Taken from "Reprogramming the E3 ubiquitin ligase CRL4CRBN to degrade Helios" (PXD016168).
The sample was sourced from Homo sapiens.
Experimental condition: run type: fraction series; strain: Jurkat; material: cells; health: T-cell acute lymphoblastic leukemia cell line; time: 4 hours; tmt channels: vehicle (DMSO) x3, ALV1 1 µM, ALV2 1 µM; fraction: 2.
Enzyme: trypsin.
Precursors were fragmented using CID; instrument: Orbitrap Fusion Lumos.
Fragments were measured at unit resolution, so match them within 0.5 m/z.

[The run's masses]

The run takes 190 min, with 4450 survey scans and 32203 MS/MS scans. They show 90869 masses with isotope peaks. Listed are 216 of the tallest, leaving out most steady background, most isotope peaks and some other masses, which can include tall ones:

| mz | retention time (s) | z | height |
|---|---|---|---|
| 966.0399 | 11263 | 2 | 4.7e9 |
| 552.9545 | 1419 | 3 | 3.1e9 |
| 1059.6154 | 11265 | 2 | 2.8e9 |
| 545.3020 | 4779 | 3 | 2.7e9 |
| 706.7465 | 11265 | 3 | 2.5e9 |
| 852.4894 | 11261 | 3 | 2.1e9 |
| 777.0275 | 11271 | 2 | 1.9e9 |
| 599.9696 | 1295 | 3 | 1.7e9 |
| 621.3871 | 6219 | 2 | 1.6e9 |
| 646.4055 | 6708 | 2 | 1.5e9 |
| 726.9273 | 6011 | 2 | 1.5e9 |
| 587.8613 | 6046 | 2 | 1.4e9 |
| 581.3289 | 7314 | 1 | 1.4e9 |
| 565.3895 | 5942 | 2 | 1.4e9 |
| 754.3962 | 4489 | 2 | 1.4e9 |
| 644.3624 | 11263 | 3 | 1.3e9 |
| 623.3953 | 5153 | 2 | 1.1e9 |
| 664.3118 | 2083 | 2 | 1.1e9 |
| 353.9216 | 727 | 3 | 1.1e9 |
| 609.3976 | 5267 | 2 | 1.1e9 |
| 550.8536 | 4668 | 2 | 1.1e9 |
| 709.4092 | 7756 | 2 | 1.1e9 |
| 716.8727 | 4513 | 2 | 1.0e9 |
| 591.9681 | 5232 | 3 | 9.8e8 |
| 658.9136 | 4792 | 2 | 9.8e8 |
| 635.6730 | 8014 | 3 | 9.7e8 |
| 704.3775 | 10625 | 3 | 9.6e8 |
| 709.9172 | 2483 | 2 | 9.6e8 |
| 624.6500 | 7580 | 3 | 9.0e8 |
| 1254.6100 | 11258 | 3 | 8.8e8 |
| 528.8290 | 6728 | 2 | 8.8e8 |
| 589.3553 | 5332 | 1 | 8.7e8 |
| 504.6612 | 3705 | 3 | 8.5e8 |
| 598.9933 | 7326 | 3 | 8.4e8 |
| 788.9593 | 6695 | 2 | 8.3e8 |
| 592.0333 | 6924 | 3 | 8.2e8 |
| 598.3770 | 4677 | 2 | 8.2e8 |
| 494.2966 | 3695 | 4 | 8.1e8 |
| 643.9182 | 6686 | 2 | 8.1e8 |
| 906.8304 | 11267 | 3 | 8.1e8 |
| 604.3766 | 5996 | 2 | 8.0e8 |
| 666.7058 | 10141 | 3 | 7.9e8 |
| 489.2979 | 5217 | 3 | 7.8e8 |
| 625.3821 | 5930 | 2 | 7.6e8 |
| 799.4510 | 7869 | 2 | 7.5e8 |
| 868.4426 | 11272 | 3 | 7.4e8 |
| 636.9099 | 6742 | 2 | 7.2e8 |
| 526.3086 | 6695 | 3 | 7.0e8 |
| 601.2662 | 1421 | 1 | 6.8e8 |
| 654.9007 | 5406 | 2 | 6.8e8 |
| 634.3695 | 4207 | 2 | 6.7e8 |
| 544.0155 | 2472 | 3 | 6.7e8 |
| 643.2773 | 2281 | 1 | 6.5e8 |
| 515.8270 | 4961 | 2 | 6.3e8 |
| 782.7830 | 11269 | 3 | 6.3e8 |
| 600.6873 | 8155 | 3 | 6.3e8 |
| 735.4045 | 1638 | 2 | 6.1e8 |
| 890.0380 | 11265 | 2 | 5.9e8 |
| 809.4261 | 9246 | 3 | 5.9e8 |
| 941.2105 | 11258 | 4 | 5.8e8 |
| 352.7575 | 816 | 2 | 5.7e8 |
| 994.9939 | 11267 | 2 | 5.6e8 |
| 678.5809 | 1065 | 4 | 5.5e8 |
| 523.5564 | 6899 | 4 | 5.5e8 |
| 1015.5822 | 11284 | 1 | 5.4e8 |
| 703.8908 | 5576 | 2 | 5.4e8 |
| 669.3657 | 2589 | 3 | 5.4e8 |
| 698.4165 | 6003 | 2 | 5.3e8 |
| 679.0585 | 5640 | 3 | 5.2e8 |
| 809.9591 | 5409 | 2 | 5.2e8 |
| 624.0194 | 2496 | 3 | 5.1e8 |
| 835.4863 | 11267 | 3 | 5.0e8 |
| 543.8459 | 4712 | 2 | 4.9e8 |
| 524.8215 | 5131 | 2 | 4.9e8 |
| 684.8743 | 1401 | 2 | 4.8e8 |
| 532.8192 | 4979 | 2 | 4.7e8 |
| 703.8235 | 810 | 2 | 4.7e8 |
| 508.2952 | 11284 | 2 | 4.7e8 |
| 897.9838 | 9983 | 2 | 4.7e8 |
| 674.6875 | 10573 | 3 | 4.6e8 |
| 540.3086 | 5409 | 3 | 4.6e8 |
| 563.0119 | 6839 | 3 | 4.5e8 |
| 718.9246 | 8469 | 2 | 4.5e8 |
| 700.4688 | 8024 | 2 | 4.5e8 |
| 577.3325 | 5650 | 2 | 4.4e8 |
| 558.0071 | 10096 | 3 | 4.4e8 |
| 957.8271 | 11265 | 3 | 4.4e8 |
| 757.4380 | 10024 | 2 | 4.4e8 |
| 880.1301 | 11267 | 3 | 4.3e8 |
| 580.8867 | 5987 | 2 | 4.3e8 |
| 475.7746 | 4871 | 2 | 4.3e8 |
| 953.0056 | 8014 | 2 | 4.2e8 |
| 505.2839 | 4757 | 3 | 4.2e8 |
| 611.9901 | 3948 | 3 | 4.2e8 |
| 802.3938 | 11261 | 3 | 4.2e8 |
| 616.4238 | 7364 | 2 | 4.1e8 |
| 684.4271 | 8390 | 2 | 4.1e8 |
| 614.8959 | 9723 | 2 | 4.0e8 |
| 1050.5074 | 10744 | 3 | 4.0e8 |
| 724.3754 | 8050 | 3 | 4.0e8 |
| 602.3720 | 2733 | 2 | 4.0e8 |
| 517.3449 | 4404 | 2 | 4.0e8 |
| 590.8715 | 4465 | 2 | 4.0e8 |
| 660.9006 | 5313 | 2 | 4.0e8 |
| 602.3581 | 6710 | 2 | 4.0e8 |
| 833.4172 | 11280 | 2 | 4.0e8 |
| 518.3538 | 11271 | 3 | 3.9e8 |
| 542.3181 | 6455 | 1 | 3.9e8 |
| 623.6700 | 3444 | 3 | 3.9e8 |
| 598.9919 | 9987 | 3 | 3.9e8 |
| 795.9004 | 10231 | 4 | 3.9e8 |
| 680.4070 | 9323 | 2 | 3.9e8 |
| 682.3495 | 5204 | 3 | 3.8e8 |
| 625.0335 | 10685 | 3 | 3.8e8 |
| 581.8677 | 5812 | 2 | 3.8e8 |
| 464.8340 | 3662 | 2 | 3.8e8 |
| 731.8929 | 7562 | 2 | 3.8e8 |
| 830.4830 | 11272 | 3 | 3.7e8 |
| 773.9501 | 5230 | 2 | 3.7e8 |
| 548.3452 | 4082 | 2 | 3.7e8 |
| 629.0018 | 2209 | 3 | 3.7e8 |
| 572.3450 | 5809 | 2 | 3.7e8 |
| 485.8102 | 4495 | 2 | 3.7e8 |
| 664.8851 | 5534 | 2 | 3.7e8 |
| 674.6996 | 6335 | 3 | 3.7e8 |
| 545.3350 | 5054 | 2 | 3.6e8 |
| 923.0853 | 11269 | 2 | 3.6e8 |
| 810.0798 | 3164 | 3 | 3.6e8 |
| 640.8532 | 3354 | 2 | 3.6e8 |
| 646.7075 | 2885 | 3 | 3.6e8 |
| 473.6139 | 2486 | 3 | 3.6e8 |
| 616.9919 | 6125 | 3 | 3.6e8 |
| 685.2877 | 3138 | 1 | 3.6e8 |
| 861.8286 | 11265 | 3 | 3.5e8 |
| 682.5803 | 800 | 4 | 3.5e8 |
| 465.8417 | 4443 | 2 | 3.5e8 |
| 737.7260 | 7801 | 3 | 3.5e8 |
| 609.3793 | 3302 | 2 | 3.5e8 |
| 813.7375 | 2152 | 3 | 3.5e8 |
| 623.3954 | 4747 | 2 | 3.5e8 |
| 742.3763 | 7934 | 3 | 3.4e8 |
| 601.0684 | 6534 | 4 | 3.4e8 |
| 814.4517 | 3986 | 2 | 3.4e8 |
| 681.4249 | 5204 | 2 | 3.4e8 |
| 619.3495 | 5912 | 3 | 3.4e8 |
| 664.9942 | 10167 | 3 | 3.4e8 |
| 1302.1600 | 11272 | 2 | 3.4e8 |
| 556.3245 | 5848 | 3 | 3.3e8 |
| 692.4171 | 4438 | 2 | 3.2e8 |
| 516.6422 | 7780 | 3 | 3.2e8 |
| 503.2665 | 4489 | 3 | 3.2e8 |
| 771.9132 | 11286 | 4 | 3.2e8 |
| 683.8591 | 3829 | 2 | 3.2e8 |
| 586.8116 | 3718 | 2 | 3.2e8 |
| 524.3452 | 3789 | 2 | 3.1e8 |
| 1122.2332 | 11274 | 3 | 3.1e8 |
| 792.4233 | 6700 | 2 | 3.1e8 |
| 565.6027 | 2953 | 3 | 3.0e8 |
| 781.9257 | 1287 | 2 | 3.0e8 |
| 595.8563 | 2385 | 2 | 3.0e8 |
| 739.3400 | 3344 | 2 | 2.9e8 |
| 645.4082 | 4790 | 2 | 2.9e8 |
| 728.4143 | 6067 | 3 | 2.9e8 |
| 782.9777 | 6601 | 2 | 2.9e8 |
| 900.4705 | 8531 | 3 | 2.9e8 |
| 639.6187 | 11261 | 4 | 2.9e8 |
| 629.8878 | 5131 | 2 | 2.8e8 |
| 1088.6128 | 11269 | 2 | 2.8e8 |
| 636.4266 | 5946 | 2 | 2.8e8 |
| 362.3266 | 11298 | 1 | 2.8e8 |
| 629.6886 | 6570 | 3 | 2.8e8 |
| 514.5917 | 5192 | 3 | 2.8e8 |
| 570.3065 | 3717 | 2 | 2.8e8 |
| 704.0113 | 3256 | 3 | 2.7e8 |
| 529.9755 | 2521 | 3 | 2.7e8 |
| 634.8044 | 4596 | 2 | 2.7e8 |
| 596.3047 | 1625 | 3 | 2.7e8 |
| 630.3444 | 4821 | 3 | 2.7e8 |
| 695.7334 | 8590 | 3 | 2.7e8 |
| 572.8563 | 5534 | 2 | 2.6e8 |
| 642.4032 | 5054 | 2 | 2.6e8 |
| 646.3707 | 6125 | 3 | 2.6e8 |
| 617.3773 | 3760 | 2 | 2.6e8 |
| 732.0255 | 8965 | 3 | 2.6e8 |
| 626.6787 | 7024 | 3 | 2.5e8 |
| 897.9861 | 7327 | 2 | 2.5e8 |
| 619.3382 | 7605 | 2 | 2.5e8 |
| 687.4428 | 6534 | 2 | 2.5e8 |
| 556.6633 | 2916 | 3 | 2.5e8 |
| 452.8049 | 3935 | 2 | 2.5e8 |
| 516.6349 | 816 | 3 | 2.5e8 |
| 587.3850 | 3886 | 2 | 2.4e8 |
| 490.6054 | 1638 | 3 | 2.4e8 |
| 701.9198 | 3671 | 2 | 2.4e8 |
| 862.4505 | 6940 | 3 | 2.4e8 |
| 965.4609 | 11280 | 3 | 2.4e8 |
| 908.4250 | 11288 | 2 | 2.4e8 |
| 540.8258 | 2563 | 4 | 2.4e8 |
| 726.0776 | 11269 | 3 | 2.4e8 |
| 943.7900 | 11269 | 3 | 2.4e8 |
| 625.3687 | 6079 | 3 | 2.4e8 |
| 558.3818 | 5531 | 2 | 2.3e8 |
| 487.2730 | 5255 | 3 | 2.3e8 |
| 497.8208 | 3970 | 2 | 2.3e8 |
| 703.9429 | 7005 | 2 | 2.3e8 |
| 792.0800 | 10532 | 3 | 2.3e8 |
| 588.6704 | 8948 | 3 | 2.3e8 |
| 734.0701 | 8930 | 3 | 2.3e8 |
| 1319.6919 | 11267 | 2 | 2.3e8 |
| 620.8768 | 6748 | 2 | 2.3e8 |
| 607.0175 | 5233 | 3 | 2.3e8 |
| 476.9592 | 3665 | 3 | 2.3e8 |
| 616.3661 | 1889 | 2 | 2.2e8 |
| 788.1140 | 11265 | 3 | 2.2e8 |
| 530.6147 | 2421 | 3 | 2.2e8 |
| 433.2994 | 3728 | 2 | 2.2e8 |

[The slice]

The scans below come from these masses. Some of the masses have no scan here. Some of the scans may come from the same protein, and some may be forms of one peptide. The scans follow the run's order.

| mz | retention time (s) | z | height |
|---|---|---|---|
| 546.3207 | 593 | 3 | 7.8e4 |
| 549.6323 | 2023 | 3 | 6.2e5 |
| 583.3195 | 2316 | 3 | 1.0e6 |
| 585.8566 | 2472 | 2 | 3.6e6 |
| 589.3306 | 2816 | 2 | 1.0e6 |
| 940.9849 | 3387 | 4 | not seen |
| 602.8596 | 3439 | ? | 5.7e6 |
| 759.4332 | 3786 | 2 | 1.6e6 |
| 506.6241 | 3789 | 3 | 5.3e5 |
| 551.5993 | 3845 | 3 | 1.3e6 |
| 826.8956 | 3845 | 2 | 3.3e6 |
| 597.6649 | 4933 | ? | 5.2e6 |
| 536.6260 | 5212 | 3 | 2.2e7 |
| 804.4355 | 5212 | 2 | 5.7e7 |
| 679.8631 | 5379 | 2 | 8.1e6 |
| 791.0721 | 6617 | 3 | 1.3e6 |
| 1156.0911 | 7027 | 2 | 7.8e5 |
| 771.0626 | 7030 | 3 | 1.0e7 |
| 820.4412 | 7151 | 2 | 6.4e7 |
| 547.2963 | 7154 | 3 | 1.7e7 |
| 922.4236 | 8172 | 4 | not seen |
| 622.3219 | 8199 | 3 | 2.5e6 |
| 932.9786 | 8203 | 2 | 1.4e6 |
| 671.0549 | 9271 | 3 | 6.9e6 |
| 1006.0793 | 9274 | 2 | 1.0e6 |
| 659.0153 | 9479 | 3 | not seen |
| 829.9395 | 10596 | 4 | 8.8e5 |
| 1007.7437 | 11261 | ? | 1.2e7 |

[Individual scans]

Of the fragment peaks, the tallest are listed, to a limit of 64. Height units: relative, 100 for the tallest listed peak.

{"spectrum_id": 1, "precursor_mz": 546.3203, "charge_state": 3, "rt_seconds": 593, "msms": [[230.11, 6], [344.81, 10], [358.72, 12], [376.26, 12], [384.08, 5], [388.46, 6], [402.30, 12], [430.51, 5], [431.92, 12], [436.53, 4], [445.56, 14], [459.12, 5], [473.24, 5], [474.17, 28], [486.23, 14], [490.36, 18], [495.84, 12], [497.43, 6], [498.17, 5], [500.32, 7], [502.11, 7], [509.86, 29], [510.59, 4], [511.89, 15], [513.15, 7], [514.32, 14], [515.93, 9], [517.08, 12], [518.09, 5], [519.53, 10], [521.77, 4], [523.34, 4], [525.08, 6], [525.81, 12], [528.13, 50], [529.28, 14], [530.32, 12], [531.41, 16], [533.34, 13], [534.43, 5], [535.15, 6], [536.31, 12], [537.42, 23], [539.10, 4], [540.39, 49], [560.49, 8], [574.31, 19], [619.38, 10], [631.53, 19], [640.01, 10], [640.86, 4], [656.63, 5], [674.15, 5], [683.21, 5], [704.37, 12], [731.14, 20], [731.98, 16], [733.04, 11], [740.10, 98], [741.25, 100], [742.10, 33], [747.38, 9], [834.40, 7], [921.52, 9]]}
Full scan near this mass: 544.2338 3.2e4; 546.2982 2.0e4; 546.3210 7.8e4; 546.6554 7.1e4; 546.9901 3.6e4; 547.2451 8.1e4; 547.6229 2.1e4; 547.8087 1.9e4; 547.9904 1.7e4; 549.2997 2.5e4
Ions assigned:
358.72	b2 2+
376.26	y1
402.30	b3 2+
490.36	y2
509.86	b5 2+
525.81	y7 2+
540.39	parent-H2O 3+
574.31	b6 2+
619.38	y3
631.53	b7 2+
747.38	y4
834.40	y5
921.52	y6
Candidate: (tmt)-K(tmt)ESSQENK(tmt)
Probability: 0.99
Close rivals: none
From: Golgi apparatus membrane protein TVP23 homolog B (TVP23B, Q9NYZ1) (or a close relative)

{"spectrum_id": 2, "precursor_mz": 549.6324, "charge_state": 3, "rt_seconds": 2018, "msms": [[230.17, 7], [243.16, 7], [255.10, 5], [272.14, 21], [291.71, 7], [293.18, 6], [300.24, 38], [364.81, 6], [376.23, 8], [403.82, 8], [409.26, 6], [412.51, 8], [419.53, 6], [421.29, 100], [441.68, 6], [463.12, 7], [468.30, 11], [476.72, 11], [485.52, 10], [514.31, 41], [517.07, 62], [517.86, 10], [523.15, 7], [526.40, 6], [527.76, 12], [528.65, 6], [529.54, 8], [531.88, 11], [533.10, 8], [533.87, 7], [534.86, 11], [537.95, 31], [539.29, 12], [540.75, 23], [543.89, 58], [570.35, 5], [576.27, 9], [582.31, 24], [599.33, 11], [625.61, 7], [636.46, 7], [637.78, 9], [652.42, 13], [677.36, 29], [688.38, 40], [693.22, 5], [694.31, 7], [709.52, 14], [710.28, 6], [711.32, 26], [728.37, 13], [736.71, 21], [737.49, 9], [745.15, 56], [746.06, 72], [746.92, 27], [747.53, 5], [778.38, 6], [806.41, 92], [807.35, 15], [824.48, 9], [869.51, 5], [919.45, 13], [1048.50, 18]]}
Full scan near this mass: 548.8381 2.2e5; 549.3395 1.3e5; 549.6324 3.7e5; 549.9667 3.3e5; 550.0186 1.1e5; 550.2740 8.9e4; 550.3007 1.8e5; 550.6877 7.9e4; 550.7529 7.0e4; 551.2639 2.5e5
Ions assigned:
243.16	y4 2+
255.10	y2-NH3
272.14	y2
300.24	y5 2+
364.81	y6 2+
421.29	y7 2+
468.30	y4-NH3
476.72	y8-H2O 2+
514.31	b3
543.89	parent-H2O 3+
599.33	y5
652.42	y11 2+
677.36	b4
688.38	b10 2+
711.32	y6-NH3
728.37	y6
778.38	a5
806.41	b5
807.35	b5 M+1
919.45	b6
1048.50	b7
Candidate: (tmt)-NGLYEIENGRPR
Probability: 0.99
Close rivals: none
From: ADP-ribose pyrophosphatase, mitochondrial (NUDT9, Q9BW91)

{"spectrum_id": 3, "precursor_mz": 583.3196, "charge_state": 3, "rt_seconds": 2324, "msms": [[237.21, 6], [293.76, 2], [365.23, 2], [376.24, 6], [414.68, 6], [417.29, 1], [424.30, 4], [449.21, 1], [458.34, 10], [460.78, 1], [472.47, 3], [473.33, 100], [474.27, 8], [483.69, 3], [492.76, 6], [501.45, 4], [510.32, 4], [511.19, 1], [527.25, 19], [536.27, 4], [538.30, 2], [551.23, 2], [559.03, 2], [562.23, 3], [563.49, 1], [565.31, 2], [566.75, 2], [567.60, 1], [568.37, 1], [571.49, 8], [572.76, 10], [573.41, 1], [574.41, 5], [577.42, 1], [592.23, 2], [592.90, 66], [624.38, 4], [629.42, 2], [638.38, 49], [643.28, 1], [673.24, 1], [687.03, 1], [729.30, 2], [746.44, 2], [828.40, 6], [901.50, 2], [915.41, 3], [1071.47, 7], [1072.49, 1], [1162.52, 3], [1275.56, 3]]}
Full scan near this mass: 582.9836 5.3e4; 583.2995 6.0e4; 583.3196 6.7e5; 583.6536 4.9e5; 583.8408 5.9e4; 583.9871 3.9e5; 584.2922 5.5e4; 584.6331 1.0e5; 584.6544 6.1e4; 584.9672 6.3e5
Ions assigned:
237.21	y2 2+
376.24	y1
414.68	b5 2+
458.34	b6 2+ or a2
473.33	y2
474.27	y2 M+1
492.76	b7-H2O 2+
510.32	y7 2+
572.76	b8-H2O 2+
638.38	b9 2+
828.40	b5
915.41	b6
1162.52	b8
1275.56	b9
Candidate: (tmt)-QQNEVSSC(cam)IPK(tmt)
Probability: 0.99
Close rivals: none
From: HAUS augmin-like complex subunit 2 (HAUS2, Q9NVX0)

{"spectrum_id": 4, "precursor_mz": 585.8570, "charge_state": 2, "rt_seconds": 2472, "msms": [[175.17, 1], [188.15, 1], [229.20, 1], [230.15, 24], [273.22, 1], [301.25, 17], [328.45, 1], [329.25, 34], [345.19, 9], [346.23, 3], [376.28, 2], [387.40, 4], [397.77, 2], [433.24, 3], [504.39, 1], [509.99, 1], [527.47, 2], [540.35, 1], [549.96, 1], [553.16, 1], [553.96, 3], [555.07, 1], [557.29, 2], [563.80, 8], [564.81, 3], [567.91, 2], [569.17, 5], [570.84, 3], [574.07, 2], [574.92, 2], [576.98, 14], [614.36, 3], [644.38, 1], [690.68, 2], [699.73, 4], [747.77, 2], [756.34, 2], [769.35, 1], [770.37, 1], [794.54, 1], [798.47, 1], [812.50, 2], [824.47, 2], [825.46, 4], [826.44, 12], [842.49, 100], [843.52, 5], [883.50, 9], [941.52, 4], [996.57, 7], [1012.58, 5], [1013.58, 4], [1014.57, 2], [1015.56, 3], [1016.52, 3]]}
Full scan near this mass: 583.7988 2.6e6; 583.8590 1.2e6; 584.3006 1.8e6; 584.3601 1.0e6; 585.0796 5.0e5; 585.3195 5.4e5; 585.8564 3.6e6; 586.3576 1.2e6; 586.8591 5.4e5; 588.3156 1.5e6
Ions assigned:
301.25	a1
329.25	b1
557.29	y5
576.98	parent-H2O 2+
614.36	b4
812.50	b6
825.46	y8-NH3
842.49	y8
843.52	y8 M+1
883.50	b7
996.57	b8
Candidate: (tmt)-VPTSPTAIR
Probability: 0.99
Close rivals: none
From: Cullin-associated NEDD8-dissociated protein 2 (CAND2, O75155)

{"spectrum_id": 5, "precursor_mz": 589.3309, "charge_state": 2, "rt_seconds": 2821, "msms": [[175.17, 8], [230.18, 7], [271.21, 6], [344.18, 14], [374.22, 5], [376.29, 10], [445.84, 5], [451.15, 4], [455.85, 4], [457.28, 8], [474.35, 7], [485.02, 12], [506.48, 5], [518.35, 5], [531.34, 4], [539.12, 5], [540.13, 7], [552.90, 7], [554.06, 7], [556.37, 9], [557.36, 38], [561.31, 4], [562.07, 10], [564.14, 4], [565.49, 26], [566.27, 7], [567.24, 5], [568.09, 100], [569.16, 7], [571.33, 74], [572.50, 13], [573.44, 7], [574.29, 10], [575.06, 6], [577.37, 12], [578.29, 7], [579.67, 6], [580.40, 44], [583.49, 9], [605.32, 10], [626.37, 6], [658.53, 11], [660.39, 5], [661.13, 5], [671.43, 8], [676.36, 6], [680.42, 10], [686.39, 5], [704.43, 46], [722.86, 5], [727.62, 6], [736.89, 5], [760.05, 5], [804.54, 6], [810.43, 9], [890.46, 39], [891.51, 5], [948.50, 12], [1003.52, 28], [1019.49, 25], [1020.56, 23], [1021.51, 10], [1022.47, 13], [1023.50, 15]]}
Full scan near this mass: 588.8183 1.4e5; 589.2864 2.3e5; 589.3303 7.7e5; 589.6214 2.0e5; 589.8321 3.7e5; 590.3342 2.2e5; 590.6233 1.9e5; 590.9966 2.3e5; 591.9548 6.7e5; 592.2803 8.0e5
Ions assigned:
175.17	y1
271.21	y2-NH3
374.22	b2
457.28	y3-NH3
474.35	y3
518.35	b4
556.37	y4-NH3
580.40	parent-H2O 2+
605.32	b5
660.39	y5
676.36	a6
686.39	b6-H2O
704.43	b6
804.54	y7
890.46	b7
1003.52	b8
Candidate: (tmt)-GSSGSVWLR
Probability: 0.99
Close rivals: none
From: UDP-galactose translocator (SLC35A2, P78381)

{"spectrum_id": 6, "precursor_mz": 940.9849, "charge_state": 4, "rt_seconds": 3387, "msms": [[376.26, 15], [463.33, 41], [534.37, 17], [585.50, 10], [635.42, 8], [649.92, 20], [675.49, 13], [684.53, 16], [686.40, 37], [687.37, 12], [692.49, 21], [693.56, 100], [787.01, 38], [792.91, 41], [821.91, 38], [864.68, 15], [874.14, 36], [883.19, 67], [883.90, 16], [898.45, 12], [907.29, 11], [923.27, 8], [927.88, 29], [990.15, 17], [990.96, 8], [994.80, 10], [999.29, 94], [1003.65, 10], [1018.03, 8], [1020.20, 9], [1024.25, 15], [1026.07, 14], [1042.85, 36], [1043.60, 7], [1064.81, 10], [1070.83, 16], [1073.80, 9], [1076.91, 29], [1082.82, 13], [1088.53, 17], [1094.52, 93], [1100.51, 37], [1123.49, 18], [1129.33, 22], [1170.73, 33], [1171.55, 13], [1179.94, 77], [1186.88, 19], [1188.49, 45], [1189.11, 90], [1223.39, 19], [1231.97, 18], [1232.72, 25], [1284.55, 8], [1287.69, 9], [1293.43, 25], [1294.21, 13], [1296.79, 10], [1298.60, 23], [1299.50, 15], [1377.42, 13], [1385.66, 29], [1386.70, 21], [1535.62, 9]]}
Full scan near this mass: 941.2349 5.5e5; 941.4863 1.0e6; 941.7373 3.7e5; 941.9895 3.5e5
Ions assigned:
376.26	y1
463.33	y2
534.37	y3
585.50	b3
635.42	y4
675.49	y5-NH3
686.40	b4
687.37	b4 M+1
692.49	y5
792.91	y22 3+
821.91	y23 3+
864.68	y24 3+
883.19	y16 2+
898.45	b6
907.29	y25 3+ or y7
990.15	b17-H2O 2+
999.29	b17 2+
1003.65	y18 2+
1026.07	y29 3+
1073.80	y20-H2O 2+
1082.82	y20 2+
1170.73	b9
1171.55	b9 M+1
1189.11	y22 2+
1231.97	y23 2+
1293.43	b23 2+
1298.60	b10
1299.50	b10 M+1
1377.42	b25 2+
1385.66	b11
1535.62	b28 2+
Candidate: (tmt)-VQQTPDGSQQSPDGTQLPSGHPLPATSQGTASK(tmt)
Probability: 0.99
Close rivals: none
From: 5-aminolevulinate synthase, non-specific, mitochondrial (ALAS1, P13196)

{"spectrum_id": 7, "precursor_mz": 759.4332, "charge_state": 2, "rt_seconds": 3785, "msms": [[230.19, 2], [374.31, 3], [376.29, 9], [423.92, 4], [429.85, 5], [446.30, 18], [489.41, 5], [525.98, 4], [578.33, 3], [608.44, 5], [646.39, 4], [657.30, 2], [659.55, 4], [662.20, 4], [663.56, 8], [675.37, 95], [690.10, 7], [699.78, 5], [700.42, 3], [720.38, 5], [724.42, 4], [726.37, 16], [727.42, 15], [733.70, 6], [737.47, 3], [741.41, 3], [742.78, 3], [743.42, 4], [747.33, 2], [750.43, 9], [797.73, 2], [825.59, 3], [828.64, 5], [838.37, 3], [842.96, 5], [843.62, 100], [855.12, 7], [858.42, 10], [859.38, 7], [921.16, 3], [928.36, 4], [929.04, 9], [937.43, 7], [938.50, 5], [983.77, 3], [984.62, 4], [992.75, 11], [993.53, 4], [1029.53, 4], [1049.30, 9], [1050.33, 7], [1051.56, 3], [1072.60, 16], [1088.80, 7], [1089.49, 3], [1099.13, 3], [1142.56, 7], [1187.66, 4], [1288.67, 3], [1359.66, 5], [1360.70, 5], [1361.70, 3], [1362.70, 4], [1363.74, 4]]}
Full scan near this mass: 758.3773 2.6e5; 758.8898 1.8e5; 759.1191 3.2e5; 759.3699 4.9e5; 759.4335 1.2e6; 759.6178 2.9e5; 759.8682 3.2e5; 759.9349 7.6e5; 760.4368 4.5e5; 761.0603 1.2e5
Ions assigned:
376.29	y1
446.30	b2
489.41	y2
657.30	b5-H2O
659.55	y4
675.37	b5
750.43	parent-H2O 2+
825.59	y6-H2O
843.62	y6
859.38	b7
1029.53	b9
1072.60	y9
1142.56	b10
1187.66	y10
Candidate: (tmt)-TDGGDPSGLLK(tmt)
Probability: 0.99
Close rivals: none
From: 5-aminolevulinate synthase, non-specific, mitochondrial (ALAS1, P13196)

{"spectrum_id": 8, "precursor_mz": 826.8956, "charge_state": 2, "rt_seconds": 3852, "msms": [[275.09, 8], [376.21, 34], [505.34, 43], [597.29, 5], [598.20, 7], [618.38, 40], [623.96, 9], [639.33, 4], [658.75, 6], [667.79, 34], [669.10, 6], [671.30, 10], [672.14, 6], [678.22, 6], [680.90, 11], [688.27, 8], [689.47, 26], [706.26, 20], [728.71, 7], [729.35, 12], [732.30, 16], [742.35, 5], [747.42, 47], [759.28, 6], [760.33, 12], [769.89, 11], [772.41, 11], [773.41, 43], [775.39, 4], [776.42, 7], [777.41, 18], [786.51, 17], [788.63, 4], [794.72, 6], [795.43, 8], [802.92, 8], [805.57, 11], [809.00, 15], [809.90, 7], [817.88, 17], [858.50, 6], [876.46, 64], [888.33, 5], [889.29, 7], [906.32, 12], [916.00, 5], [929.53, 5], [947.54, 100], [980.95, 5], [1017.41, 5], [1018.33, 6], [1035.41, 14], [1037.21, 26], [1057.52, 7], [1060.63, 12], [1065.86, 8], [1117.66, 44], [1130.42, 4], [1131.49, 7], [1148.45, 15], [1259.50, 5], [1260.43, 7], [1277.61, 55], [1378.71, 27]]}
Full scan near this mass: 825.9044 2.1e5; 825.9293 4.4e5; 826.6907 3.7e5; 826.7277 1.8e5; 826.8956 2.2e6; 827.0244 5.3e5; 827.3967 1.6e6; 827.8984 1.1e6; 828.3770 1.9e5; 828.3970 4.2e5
Ions assigned:
275.09	b2
376.21	y1 or b3
505.34	y2
618.38	y3
639.33	y9 2+
678.22	a6
680.90	y10-H2O 2+
688.27	b6-H2O
706.26	b6
729.35	y4-H2O
747.42	y4
759.28	b7-H2O
760.33	b7-NH3
769.89	y11 2+
777.41	b7
817.88	parent-H2O 2+
858.50	y5-H2O
876.46	y5
888.33	b8-H2O
889.29	b8-NH3
906.32	b8
929.53	y6-H2O
947.54	y6
1017.41	b9-H2O
1018.33	b9-NH3
1035.41	b9
1060.63	y7
1117.66	y8
1130.42	b10-H2O
1131.49	b10-NH3
1148.45	b10
1259.50	b11-H2O
1260.43	b11-NH3
1277.61	y9
1378.71	y10
Candidate: NC(cam)TC(cam)GLAEELEK(tmt)
Probability: 0.99
Close rivals: none
From: Anamorsin (CIAPIN1, Q6FI81)

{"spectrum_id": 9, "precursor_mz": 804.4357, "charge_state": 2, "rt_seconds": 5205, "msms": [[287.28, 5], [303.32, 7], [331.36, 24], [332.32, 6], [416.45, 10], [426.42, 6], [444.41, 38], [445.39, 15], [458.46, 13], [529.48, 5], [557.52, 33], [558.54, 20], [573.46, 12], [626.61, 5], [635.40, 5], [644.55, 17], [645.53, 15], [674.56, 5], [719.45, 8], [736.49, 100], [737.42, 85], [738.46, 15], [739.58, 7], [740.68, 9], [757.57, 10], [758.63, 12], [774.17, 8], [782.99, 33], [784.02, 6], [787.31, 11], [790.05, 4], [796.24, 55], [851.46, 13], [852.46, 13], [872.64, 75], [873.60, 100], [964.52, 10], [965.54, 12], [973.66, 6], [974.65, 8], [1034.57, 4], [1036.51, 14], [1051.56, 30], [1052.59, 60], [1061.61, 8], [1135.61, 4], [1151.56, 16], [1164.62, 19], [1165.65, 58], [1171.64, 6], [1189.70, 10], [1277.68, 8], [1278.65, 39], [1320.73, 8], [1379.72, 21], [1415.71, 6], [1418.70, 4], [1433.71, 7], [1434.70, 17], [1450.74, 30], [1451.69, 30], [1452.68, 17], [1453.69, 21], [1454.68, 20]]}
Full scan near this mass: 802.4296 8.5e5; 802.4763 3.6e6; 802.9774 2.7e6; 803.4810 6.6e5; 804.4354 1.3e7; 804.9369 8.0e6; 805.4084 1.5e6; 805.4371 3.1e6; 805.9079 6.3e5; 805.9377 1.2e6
Ions assigned:
303.32	a1
331.36	b1
416.45	a2
426.42	b2-H2O
444.41	b2
445.39	b2 M+1
529.48	a3
557.52	b3
626.61	b4-H2O
635.40	y5
644.55	b4
719.45	y6-NH3
736.49	y6
757.57	b5
851.46	y7
872.64	b6
964.52	y8
973.66	b7
1034.57	y9-NH3
1051.56	y9
1164.62	y10
1171.64	b9-NH3
1277.68	y11
1415.71	b11-H2O
1433.71	b11
Candidate: (tmt)-TIISLDTSQMNR
Probability: 0.99
Close rivals: none
From: Alkyldihydroxyacetonephosphate synthase, peroxisomal (AGPS, O00116)

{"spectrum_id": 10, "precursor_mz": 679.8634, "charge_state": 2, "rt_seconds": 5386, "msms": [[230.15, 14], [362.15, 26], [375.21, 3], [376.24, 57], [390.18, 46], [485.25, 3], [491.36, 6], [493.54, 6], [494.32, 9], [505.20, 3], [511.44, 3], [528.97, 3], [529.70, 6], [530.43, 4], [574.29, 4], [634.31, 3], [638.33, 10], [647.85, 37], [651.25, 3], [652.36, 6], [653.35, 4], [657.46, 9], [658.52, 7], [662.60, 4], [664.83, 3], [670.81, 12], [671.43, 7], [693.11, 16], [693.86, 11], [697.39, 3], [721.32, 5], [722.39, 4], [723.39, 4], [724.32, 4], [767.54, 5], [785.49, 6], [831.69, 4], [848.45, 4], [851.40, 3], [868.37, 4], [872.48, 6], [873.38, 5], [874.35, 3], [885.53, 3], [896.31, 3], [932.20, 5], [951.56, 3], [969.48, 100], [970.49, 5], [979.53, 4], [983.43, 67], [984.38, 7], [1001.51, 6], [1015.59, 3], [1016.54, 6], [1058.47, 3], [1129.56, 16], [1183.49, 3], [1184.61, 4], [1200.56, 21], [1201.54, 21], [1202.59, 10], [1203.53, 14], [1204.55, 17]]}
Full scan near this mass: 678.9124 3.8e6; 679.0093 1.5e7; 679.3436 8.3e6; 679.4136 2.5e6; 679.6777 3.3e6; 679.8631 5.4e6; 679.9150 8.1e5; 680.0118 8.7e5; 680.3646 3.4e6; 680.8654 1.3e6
Ions assigned:
362.15	a1
376.24	y1
390.18	b1
485.25	y6 2+
491.36	y2
574.29	b3
638.33	y3
670.81	parent-H2O 2+
721.32	b4
785.49	y4
868.37	b5
872.48	y5
951.56	y6-H2O
969.48	y6
970.49	y6 M+1
983.43	b6
984.38	b6 M+1
Candidate: (tmt)-C(cam)PSFFDK(tmt)
Probability: 0.99
Close rivals: none
From: Iron-responsive element-binding protein 2 (IREB2, P48200)

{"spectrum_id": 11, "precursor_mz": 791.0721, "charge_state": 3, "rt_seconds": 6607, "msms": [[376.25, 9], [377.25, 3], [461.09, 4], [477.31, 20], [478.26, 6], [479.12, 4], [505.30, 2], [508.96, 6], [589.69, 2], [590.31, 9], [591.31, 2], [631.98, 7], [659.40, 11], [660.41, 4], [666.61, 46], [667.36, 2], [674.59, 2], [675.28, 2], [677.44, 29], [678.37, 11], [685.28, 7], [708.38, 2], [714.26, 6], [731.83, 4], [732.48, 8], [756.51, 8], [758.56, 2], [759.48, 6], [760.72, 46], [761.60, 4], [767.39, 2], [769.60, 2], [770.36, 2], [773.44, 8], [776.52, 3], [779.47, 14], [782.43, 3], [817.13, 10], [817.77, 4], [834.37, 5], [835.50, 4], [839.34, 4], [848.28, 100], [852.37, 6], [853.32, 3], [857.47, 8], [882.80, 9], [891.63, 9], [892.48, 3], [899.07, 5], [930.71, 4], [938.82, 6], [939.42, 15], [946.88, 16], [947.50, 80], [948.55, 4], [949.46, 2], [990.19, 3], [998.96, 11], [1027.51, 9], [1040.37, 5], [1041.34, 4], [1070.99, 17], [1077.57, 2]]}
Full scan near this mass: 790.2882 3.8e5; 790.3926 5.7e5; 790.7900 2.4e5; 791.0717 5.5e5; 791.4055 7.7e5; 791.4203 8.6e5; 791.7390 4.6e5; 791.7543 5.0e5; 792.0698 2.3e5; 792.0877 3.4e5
Ions assigned:
376.25	y1
377.25	y1 M+1
461.09	b4-H2O
505.30	y2
659.40	y4
660.41	y4 M+1
666.61	y8 2+
760.72	y10 2+
817.13	y11 2+
834.37	b7-H2O
835.50	b7-H2O M+1
848.28	b13-H2O 2+ or b13-NH3 2+
852.37	b7
853.32	b7 M+1
947.50	y13 2+
998.96	b16 2+
1027.51	y14 2+
1040.37	b9
1070.99	y15 2+
Candidate: C(cam)ASC(cam)PYLGMPAFK(tmt)PGEK(tmt)
Probability: 0.99
Close rivals: none
From: Anamorsin (CIAPIN1, Q6FI81)

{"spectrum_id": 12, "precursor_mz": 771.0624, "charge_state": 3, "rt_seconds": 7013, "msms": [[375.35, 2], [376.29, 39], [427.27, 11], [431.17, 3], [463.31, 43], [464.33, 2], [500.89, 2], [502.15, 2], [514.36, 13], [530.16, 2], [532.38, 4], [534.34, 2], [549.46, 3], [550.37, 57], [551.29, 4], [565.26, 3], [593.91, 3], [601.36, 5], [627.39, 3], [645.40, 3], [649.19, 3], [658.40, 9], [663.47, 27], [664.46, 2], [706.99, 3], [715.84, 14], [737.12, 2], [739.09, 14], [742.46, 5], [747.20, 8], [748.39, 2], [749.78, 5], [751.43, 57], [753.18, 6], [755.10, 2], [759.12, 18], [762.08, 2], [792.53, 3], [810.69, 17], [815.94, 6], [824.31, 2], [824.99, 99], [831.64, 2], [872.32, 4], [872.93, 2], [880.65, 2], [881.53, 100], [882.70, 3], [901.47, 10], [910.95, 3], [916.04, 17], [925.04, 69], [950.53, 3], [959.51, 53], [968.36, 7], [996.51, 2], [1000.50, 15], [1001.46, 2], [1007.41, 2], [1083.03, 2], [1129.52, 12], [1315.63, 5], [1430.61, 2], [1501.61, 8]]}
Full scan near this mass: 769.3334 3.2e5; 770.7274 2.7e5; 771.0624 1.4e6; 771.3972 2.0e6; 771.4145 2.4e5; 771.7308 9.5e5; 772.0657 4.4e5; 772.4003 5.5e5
Ions assigned:
376.29	y1
463.31	y2
464.33	y2 M+1
532.38	y3-H2O
550.37	y3
551.29	y3 M+1
565.26	b8 2+
593.91	b9 2+
601.36	b3
645.40	y4-H2O
658.40	b10 2+
663.47	y4
664.46	y4 M+1
706.99	b11-H2O 2+
715.84	b11 2+
742.46	b12-H2O 2+
751.43	b12 2+
792.53	y5-H2O
810.69	y5
815.94	b13-H2O 2+
824.99	b13 2+
881.53	y6
882.70	y6 M+1
901.47	b6
916.04	b15-H2O 2+
925.04	b15 2+
959.51	b16-H2O 2+
1000.50	b7
1001.46	b7 M+1
1129.52	b8
1315.63	b10
1430.61	b11
1501.61	b12
Candidate: (tmt)-ELENGEVEGEDAFLSSK(tmt)
Probability: 0.99
Close rivals: none
From: Leucine zipper protein 1 (LUZP1, Q86V48)

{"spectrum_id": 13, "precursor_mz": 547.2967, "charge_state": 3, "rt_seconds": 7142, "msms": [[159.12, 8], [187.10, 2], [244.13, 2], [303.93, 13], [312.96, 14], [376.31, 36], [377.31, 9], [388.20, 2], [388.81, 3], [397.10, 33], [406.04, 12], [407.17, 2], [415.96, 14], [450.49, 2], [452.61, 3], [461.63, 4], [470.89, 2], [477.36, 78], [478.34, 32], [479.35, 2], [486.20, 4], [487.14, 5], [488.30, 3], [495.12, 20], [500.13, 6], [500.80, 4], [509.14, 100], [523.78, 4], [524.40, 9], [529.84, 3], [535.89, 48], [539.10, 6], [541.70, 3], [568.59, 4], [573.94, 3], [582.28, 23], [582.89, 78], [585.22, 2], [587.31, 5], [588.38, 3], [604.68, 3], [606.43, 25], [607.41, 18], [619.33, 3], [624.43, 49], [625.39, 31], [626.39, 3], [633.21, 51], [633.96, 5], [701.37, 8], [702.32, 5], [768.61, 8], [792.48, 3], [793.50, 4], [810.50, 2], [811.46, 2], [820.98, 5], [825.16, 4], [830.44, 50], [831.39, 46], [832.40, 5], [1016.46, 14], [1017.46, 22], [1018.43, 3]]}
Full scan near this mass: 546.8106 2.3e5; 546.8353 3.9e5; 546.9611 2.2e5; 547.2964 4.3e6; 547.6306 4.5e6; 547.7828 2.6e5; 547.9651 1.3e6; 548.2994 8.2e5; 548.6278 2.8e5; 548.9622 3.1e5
Ions assigned:
159.12	immonium W
312.96	y3 2+
376.31	y1
377.31	y1 M+1
406.04	y4 2+
415.96	b5 2+
477.36	y2
478.34	y2 M+1
509.14	b6 2+
582.28	b7 2+
587.31	b3
606.43	y3-H2O
624.43	y3
633.21	b8 2+
701.37	b4
792.48	y4-H2O
793.50	y4-NH3
810.50	y4
830.44	b5
1016.46	b6
Candidate: (tmt)-EEVNEWFTK(tmt)
Probability: 0.99
Close rivals: none
From: mRNA turnover protein 4 homolog (MRTO4, Q9UKD2)

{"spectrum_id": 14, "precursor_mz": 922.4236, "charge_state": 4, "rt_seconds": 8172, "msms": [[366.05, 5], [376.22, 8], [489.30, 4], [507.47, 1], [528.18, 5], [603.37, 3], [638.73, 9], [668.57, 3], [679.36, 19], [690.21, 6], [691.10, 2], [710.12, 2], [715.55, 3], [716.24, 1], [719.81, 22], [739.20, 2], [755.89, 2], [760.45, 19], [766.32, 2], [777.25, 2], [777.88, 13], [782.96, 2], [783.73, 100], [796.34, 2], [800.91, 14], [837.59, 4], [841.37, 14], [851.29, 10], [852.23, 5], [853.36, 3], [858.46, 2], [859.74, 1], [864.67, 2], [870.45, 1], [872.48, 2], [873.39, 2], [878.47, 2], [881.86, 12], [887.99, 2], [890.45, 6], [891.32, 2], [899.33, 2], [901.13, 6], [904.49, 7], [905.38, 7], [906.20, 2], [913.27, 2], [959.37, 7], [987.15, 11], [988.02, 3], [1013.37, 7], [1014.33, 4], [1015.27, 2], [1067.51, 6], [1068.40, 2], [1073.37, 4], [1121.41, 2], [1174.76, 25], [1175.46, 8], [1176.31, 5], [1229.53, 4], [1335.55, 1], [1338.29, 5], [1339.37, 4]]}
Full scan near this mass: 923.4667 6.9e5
Ions assigned: nothing assigned
Candidate: no confident match

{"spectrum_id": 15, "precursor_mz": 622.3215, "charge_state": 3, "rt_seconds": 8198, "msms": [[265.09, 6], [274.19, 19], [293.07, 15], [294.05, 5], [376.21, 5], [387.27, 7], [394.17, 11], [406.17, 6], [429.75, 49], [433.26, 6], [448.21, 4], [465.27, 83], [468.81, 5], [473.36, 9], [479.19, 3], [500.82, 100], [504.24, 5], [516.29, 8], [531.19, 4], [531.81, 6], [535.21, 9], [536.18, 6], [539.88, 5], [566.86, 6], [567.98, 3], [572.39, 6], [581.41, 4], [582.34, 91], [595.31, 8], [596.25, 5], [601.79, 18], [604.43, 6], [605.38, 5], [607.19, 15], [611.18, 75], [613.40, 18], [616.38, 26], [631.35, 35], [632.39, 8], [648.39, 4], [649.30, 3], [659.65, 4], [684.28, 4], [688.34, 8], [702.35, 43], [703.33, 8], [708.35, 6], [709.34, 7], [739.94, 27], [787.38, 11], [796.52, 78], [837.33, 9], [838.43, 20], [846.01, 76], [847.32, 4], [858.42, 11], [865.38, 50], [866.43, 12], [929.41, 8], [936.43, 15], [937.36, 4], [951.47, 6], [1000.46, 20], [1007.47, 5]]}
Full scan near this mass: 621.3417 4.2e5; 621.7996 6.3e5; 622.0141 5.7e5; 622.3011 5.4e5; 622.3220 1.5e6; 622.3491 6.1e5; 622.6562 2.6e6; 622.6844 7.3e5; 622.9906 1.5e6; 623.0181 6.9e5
Ions assigned:
274.19	y2
387.27	y3
394.17	b5 2+
429.75	b6 2+
433.26	y7 2+
465.27	b7 2+
468.81	y8 2+
500.82	b8 2+
504.24	y9 2+
516.29	y4
539.88	y10 2+
582.34	b9 2+
613.40	y5-H2O
616.38	parent-H2O 3+
631.35	y5
632.39	y5 M+1
688.34	b4
702.35	y6
703.33	y6 M+1
739.94	b12 2+
787.38	b5
796.52	b13 2+
846.01	b14 2+
858.42	b6
865.38	y7
866.43	y7 M+1
929.41	b7
936.43	y8
937.36	y8 M+1
1000.46	b8
1007.47	y9
Candidate: (tmt)-AEEEVAAAYADELVR
Probability: 0.99
Close rivals: none
From: E3 ubiquitin-protein ligase RNF216 (RNF216, Q9NWF9)

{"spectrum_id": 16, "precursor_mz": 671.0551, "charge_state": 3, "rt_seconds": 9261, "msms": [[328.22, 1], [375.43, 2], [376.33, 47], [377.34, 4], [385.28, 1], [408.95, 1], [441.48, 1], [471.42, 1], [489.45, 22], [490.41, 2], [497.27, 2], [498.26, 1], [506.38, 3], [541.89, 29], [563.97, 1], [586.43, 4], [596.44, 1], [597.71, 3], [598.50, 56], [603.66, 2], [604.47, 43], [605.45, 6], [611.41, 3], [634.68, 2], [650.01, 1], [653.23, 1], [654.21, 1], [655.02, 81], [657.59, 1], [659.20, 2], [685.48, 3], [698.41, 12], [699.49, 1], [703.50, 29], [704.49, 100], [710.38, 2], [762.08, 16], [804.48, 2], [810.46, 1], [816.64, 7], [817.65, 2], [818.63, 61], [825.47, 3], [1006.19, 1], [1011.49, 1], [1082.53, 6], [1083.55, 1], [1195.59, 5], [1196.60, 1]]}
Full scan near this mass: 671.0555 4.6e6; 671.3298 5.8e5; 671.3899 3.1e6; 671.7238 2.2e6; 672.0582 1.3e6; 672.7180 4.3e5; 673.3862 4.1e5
Ions assigned:
376.33	y1
377.34	y1 M+1
489.45	y2
490.41	y2 M+1
506.38	b9 2+
541.89	b10 2+
586.43	y3-H2O
598.50	b11 2+
604.47	y3
605.45	y3 M+1
655.02	b12 2+
685.48	y4-H2O
698.41	b6
699.49	b6 M+1
703.50	y4
704.49	b13 2+
762.08	b14 2+
816.64	y5
817.65	y5 M+1
818.63	b15 2+
1082.53	b10
1083.55	b10 M+1
1195.59	b11
1196.60	b11 M+1
Candidate: (tmt)-PGGDAAPSEALLVDIK(tmt)
Probability: 0.99
Close rivals: none
From: G2 and S phase-expressed protein 1 (GTSE1, Q9NYZ3)

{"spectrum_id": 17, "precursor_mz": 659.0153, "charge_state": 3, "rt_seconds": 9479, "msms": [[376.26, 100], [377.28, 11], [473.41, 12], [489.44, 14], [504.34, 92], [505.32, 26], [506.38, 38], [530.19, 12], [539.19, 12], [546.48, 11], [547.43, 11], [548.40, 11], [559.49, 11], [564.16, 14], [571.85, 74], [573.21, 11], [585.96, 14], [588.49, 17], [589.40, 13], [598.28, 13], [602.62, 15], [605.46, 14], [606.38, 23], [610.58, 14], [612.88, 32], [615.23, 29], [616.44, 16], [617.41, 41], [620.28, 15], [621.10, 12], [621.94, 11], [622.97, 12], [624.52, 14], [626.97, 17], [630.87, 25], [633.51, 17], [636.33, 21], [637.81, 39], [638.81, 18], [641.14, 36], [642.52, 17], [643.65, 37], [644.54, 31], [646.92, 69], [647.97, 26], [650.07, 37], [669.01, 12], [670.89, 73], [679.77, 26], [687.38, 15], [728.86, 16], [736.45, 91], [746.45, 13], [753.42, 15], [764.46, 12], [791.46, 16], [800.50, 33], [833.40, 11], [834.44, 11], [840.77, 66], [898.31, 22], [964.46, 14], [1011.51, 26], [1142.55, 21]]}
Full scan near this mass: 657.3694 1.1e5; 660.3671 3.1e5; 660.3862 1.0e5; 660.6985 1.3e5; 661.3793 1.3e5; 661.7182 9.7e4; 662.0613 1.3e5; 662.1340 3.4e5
Ions assigned:
376.26	y1
504.34	y2
505.32	y2 M+1
506.38	b7 2+
571.85	b8 2+
615.23	b9 2+
617.41	y3
670.89	b10-H2O 2+
679.77	b10 2+
736.45	b11 2+
746.45	y4
800.50	b12 2+
833.40	y5
964.46	y6
1011.51	b7
1142.55	b8
Candidate: (tmt)-FM(ox)ATSDLMSELQK(tmt)
Probability: 0.99
Close rivals: none
From: Cullin-associated NEDD8-dissociated protein 2 (CAND2, O75155)

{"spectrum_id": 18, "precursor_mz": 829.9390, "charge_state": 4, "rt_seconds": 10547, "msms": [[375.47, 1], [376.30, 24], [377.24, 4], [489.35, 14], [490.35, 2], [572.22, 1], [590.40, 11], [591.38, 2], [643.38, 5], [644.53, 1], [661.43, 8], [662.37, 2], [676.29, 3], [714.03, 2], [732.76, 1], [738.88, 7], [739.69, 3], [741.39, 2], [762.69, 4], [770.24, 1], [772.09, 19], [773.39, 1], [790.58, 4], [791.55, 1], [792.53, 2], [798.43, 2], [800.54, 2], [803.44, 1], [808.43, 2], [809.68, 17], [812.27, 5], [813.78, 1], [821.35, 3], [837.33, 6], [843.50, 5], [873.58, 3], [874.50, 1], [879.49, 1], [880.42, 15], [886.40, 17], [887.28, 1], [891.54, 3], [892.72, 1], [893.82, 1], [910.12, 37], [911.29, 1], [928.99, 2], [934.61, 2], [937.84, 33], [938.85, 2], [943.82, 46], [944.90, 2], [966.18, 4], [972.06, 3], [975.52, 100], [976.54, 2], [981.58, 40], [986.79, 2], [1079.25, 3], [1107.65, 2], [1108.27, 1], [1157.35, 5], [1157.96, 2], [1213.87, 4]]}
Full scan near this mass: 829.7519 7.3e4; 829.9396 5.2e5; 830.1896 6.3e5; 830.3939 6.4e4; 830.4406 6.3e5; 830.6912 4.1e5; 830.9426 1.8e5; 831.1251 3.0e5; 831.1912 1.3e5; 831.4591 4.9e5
Ions assigned:
376.30	y1
377.24	b1
489.35	y2
490.35	y2 M+1
590.40	y3
591.38	y3 M+1
643.38	y4-H2O
644.53	y4-H2O M+1
661.43	y4
662.37	y4 M+1
772.09	y13-H2O 2+ or b20 3+
790.58	y5
791.55	y5 M+1
809.68	b21 3+
873.58	y6-H2O
874.50	y6-H2O M+1
880.42	b23-H2O 3+
886.40	b23 3+
891.54	y6
892.72	y6 M+1
910.12	b24 3+
943.82	b25 3+ or b15 2+
966.18	y17-H2O 2+
972.06	b16 2+
975.52	y17 2+
1079.25	b18 2+
Candidate: (tmt)-M(ox)STGPDIHHFIMGSEGTLGVITEATIK(tmt)
Probability: 0.90
Close rivals: (tmt)-MSTGPDIHHFIM(ox)GSEGTLGVITEATIK(tmt) (0.10)
Same sequence; the site is what is uncertain.
From: Alkyldihydroxyacetonephosphate synthase, peroxisomal (AGPS, O00116)

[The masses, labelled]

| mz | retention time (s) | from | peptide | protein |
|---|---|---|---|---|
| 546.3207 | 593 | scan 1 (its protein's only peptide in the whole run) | (tmt)-K(tmt)ESSQENK(tmt) | TVP23B (or a close relative) (rests on one peptide) |
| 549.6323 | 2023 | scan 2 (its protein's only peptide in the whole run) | (tmt)-NGLYEIENGRPR | NUDT9 (rests on one peptide) |
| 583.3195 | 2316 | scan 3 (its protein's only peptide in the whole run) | (tmt)-QQNEVSSC(cam)IPK(tmt) | HAUS2 (rests on one peptide) |
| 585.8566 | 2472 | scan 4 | (tmt)-VPTSPTAIR | CAND2 |
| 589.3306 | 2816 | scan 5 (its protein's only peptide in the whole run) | (tmt)-GSSGSVWLR | SLC35A2 (rests on one peptide) |
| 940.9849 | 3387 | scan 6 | (tmt)-VQQTPDGSQQSPDGTQLPSGHPLPATSQGTASK(tmt) | ALAS1 |
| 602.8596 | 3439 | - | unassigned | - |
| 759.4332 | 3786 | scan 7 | (tmt)-TDGGDPSGLLK(tmt) | ALAS1 |
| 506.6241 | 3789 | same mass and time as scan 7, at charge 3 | (tmt)-TDGGDPSGLLK(tmt) | ALAS1 |
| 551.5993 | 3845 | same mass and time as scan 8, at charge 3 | NC(cam)TC(cam)GLAEELEK(tmt) | CIAPIN1 |
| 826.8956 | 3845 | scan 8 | NC(cam)TC(cam)GLAEELEK(tmt) | CIAPIN1 |
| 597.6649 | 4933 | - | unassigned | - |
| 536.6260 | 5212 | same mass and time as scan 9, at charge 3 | (tmt)-TIISLDTSQMNR | AGPS |
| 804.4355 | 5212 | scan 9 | (tmt)-TIISLDTSQMNR | AGPS |
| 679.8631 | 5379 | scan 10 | (tmt)-C(cam)PSFFDK(tmt) | IREB2 |
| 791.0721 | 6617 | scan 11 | C(cam)ASC(cam)PYLGMPAFK(tmt)PGEK(tmt) | CIAPIN1 |
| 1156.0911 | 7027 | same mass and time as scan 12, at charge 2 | (tmt)-ELENGEVEGEDAFLSSK(tmt) | LUZP1 |
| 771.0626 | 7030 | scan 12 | (tmt)-ELENGEVEGEDAFLSSK(tmt) | LUZP1 |
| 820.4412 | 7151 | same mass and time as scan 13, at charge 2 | (tmt)-EEVNEWFTK(tmt) | MRTO4 |
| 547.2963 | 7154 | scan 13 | (tmt)-EEVNEWFTK(tmt) | MRTO4 |
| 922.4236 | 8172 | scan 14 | unassigned | - |
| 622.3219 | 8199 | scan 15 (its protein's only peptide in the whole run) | (tmt)-AEEEVAAAYADELVR | RNF216 (rests on one peptide) |
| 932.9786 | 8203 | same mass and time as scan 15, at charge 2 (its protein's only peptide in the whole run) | (tmt)-AEEEVAAAYADELVR | RNF216 (rests on one peptide) |
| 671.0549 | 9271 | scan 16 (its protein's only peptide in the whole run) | (tmt)-PGGDAAPSEALLVDIK(tmt) | GTSE1 (rests on one peptide) |
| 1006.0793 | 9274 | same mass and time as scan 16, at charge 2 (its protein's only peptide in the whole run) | (tmt)-PGGDAAPSEALLVDIK(tmt) | GTSE1 (rests on one peptide) |
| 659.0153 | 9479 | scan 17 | (tmt)-FM(ox)ATSDLMSELQK(tmt) | CAND2 |
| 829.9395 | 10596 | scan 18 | (tmt)-M(ox)STGPDIHHFIMGSEGTLGVITEATIK(tmt) (site uncertain) | AGPS |
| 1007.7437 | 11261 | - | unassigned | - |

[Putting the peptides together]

- Scans 4 and 17: 2 peptides of Cullin-associated NEDD8-dissociated protein 2 (CAND2, O75155). These scans cover residues 24-36 and 227-235 of its 1236 residues.
- Scans 6 and 7: 2 peptides of 5-aminolevulinate synthase, non-specific, mitochondrial (ALAS1, P13196). These scans cover residues 75-107 and 158-168 of its 640 residues.
- Scans 8 and 11: 2 peptides of Anamorsin (CIAPIN1, Q6FI81). These scans cover residues 248-259 and 285-301 of its 312 residues.
- Scans 9 and 18: 2 peptides of Alkyldihydroxyacetonephosphate synthase, peroxisomal (AGPS, O00116). These scans cover residues 254-265 and 354-380 of its 658 residues.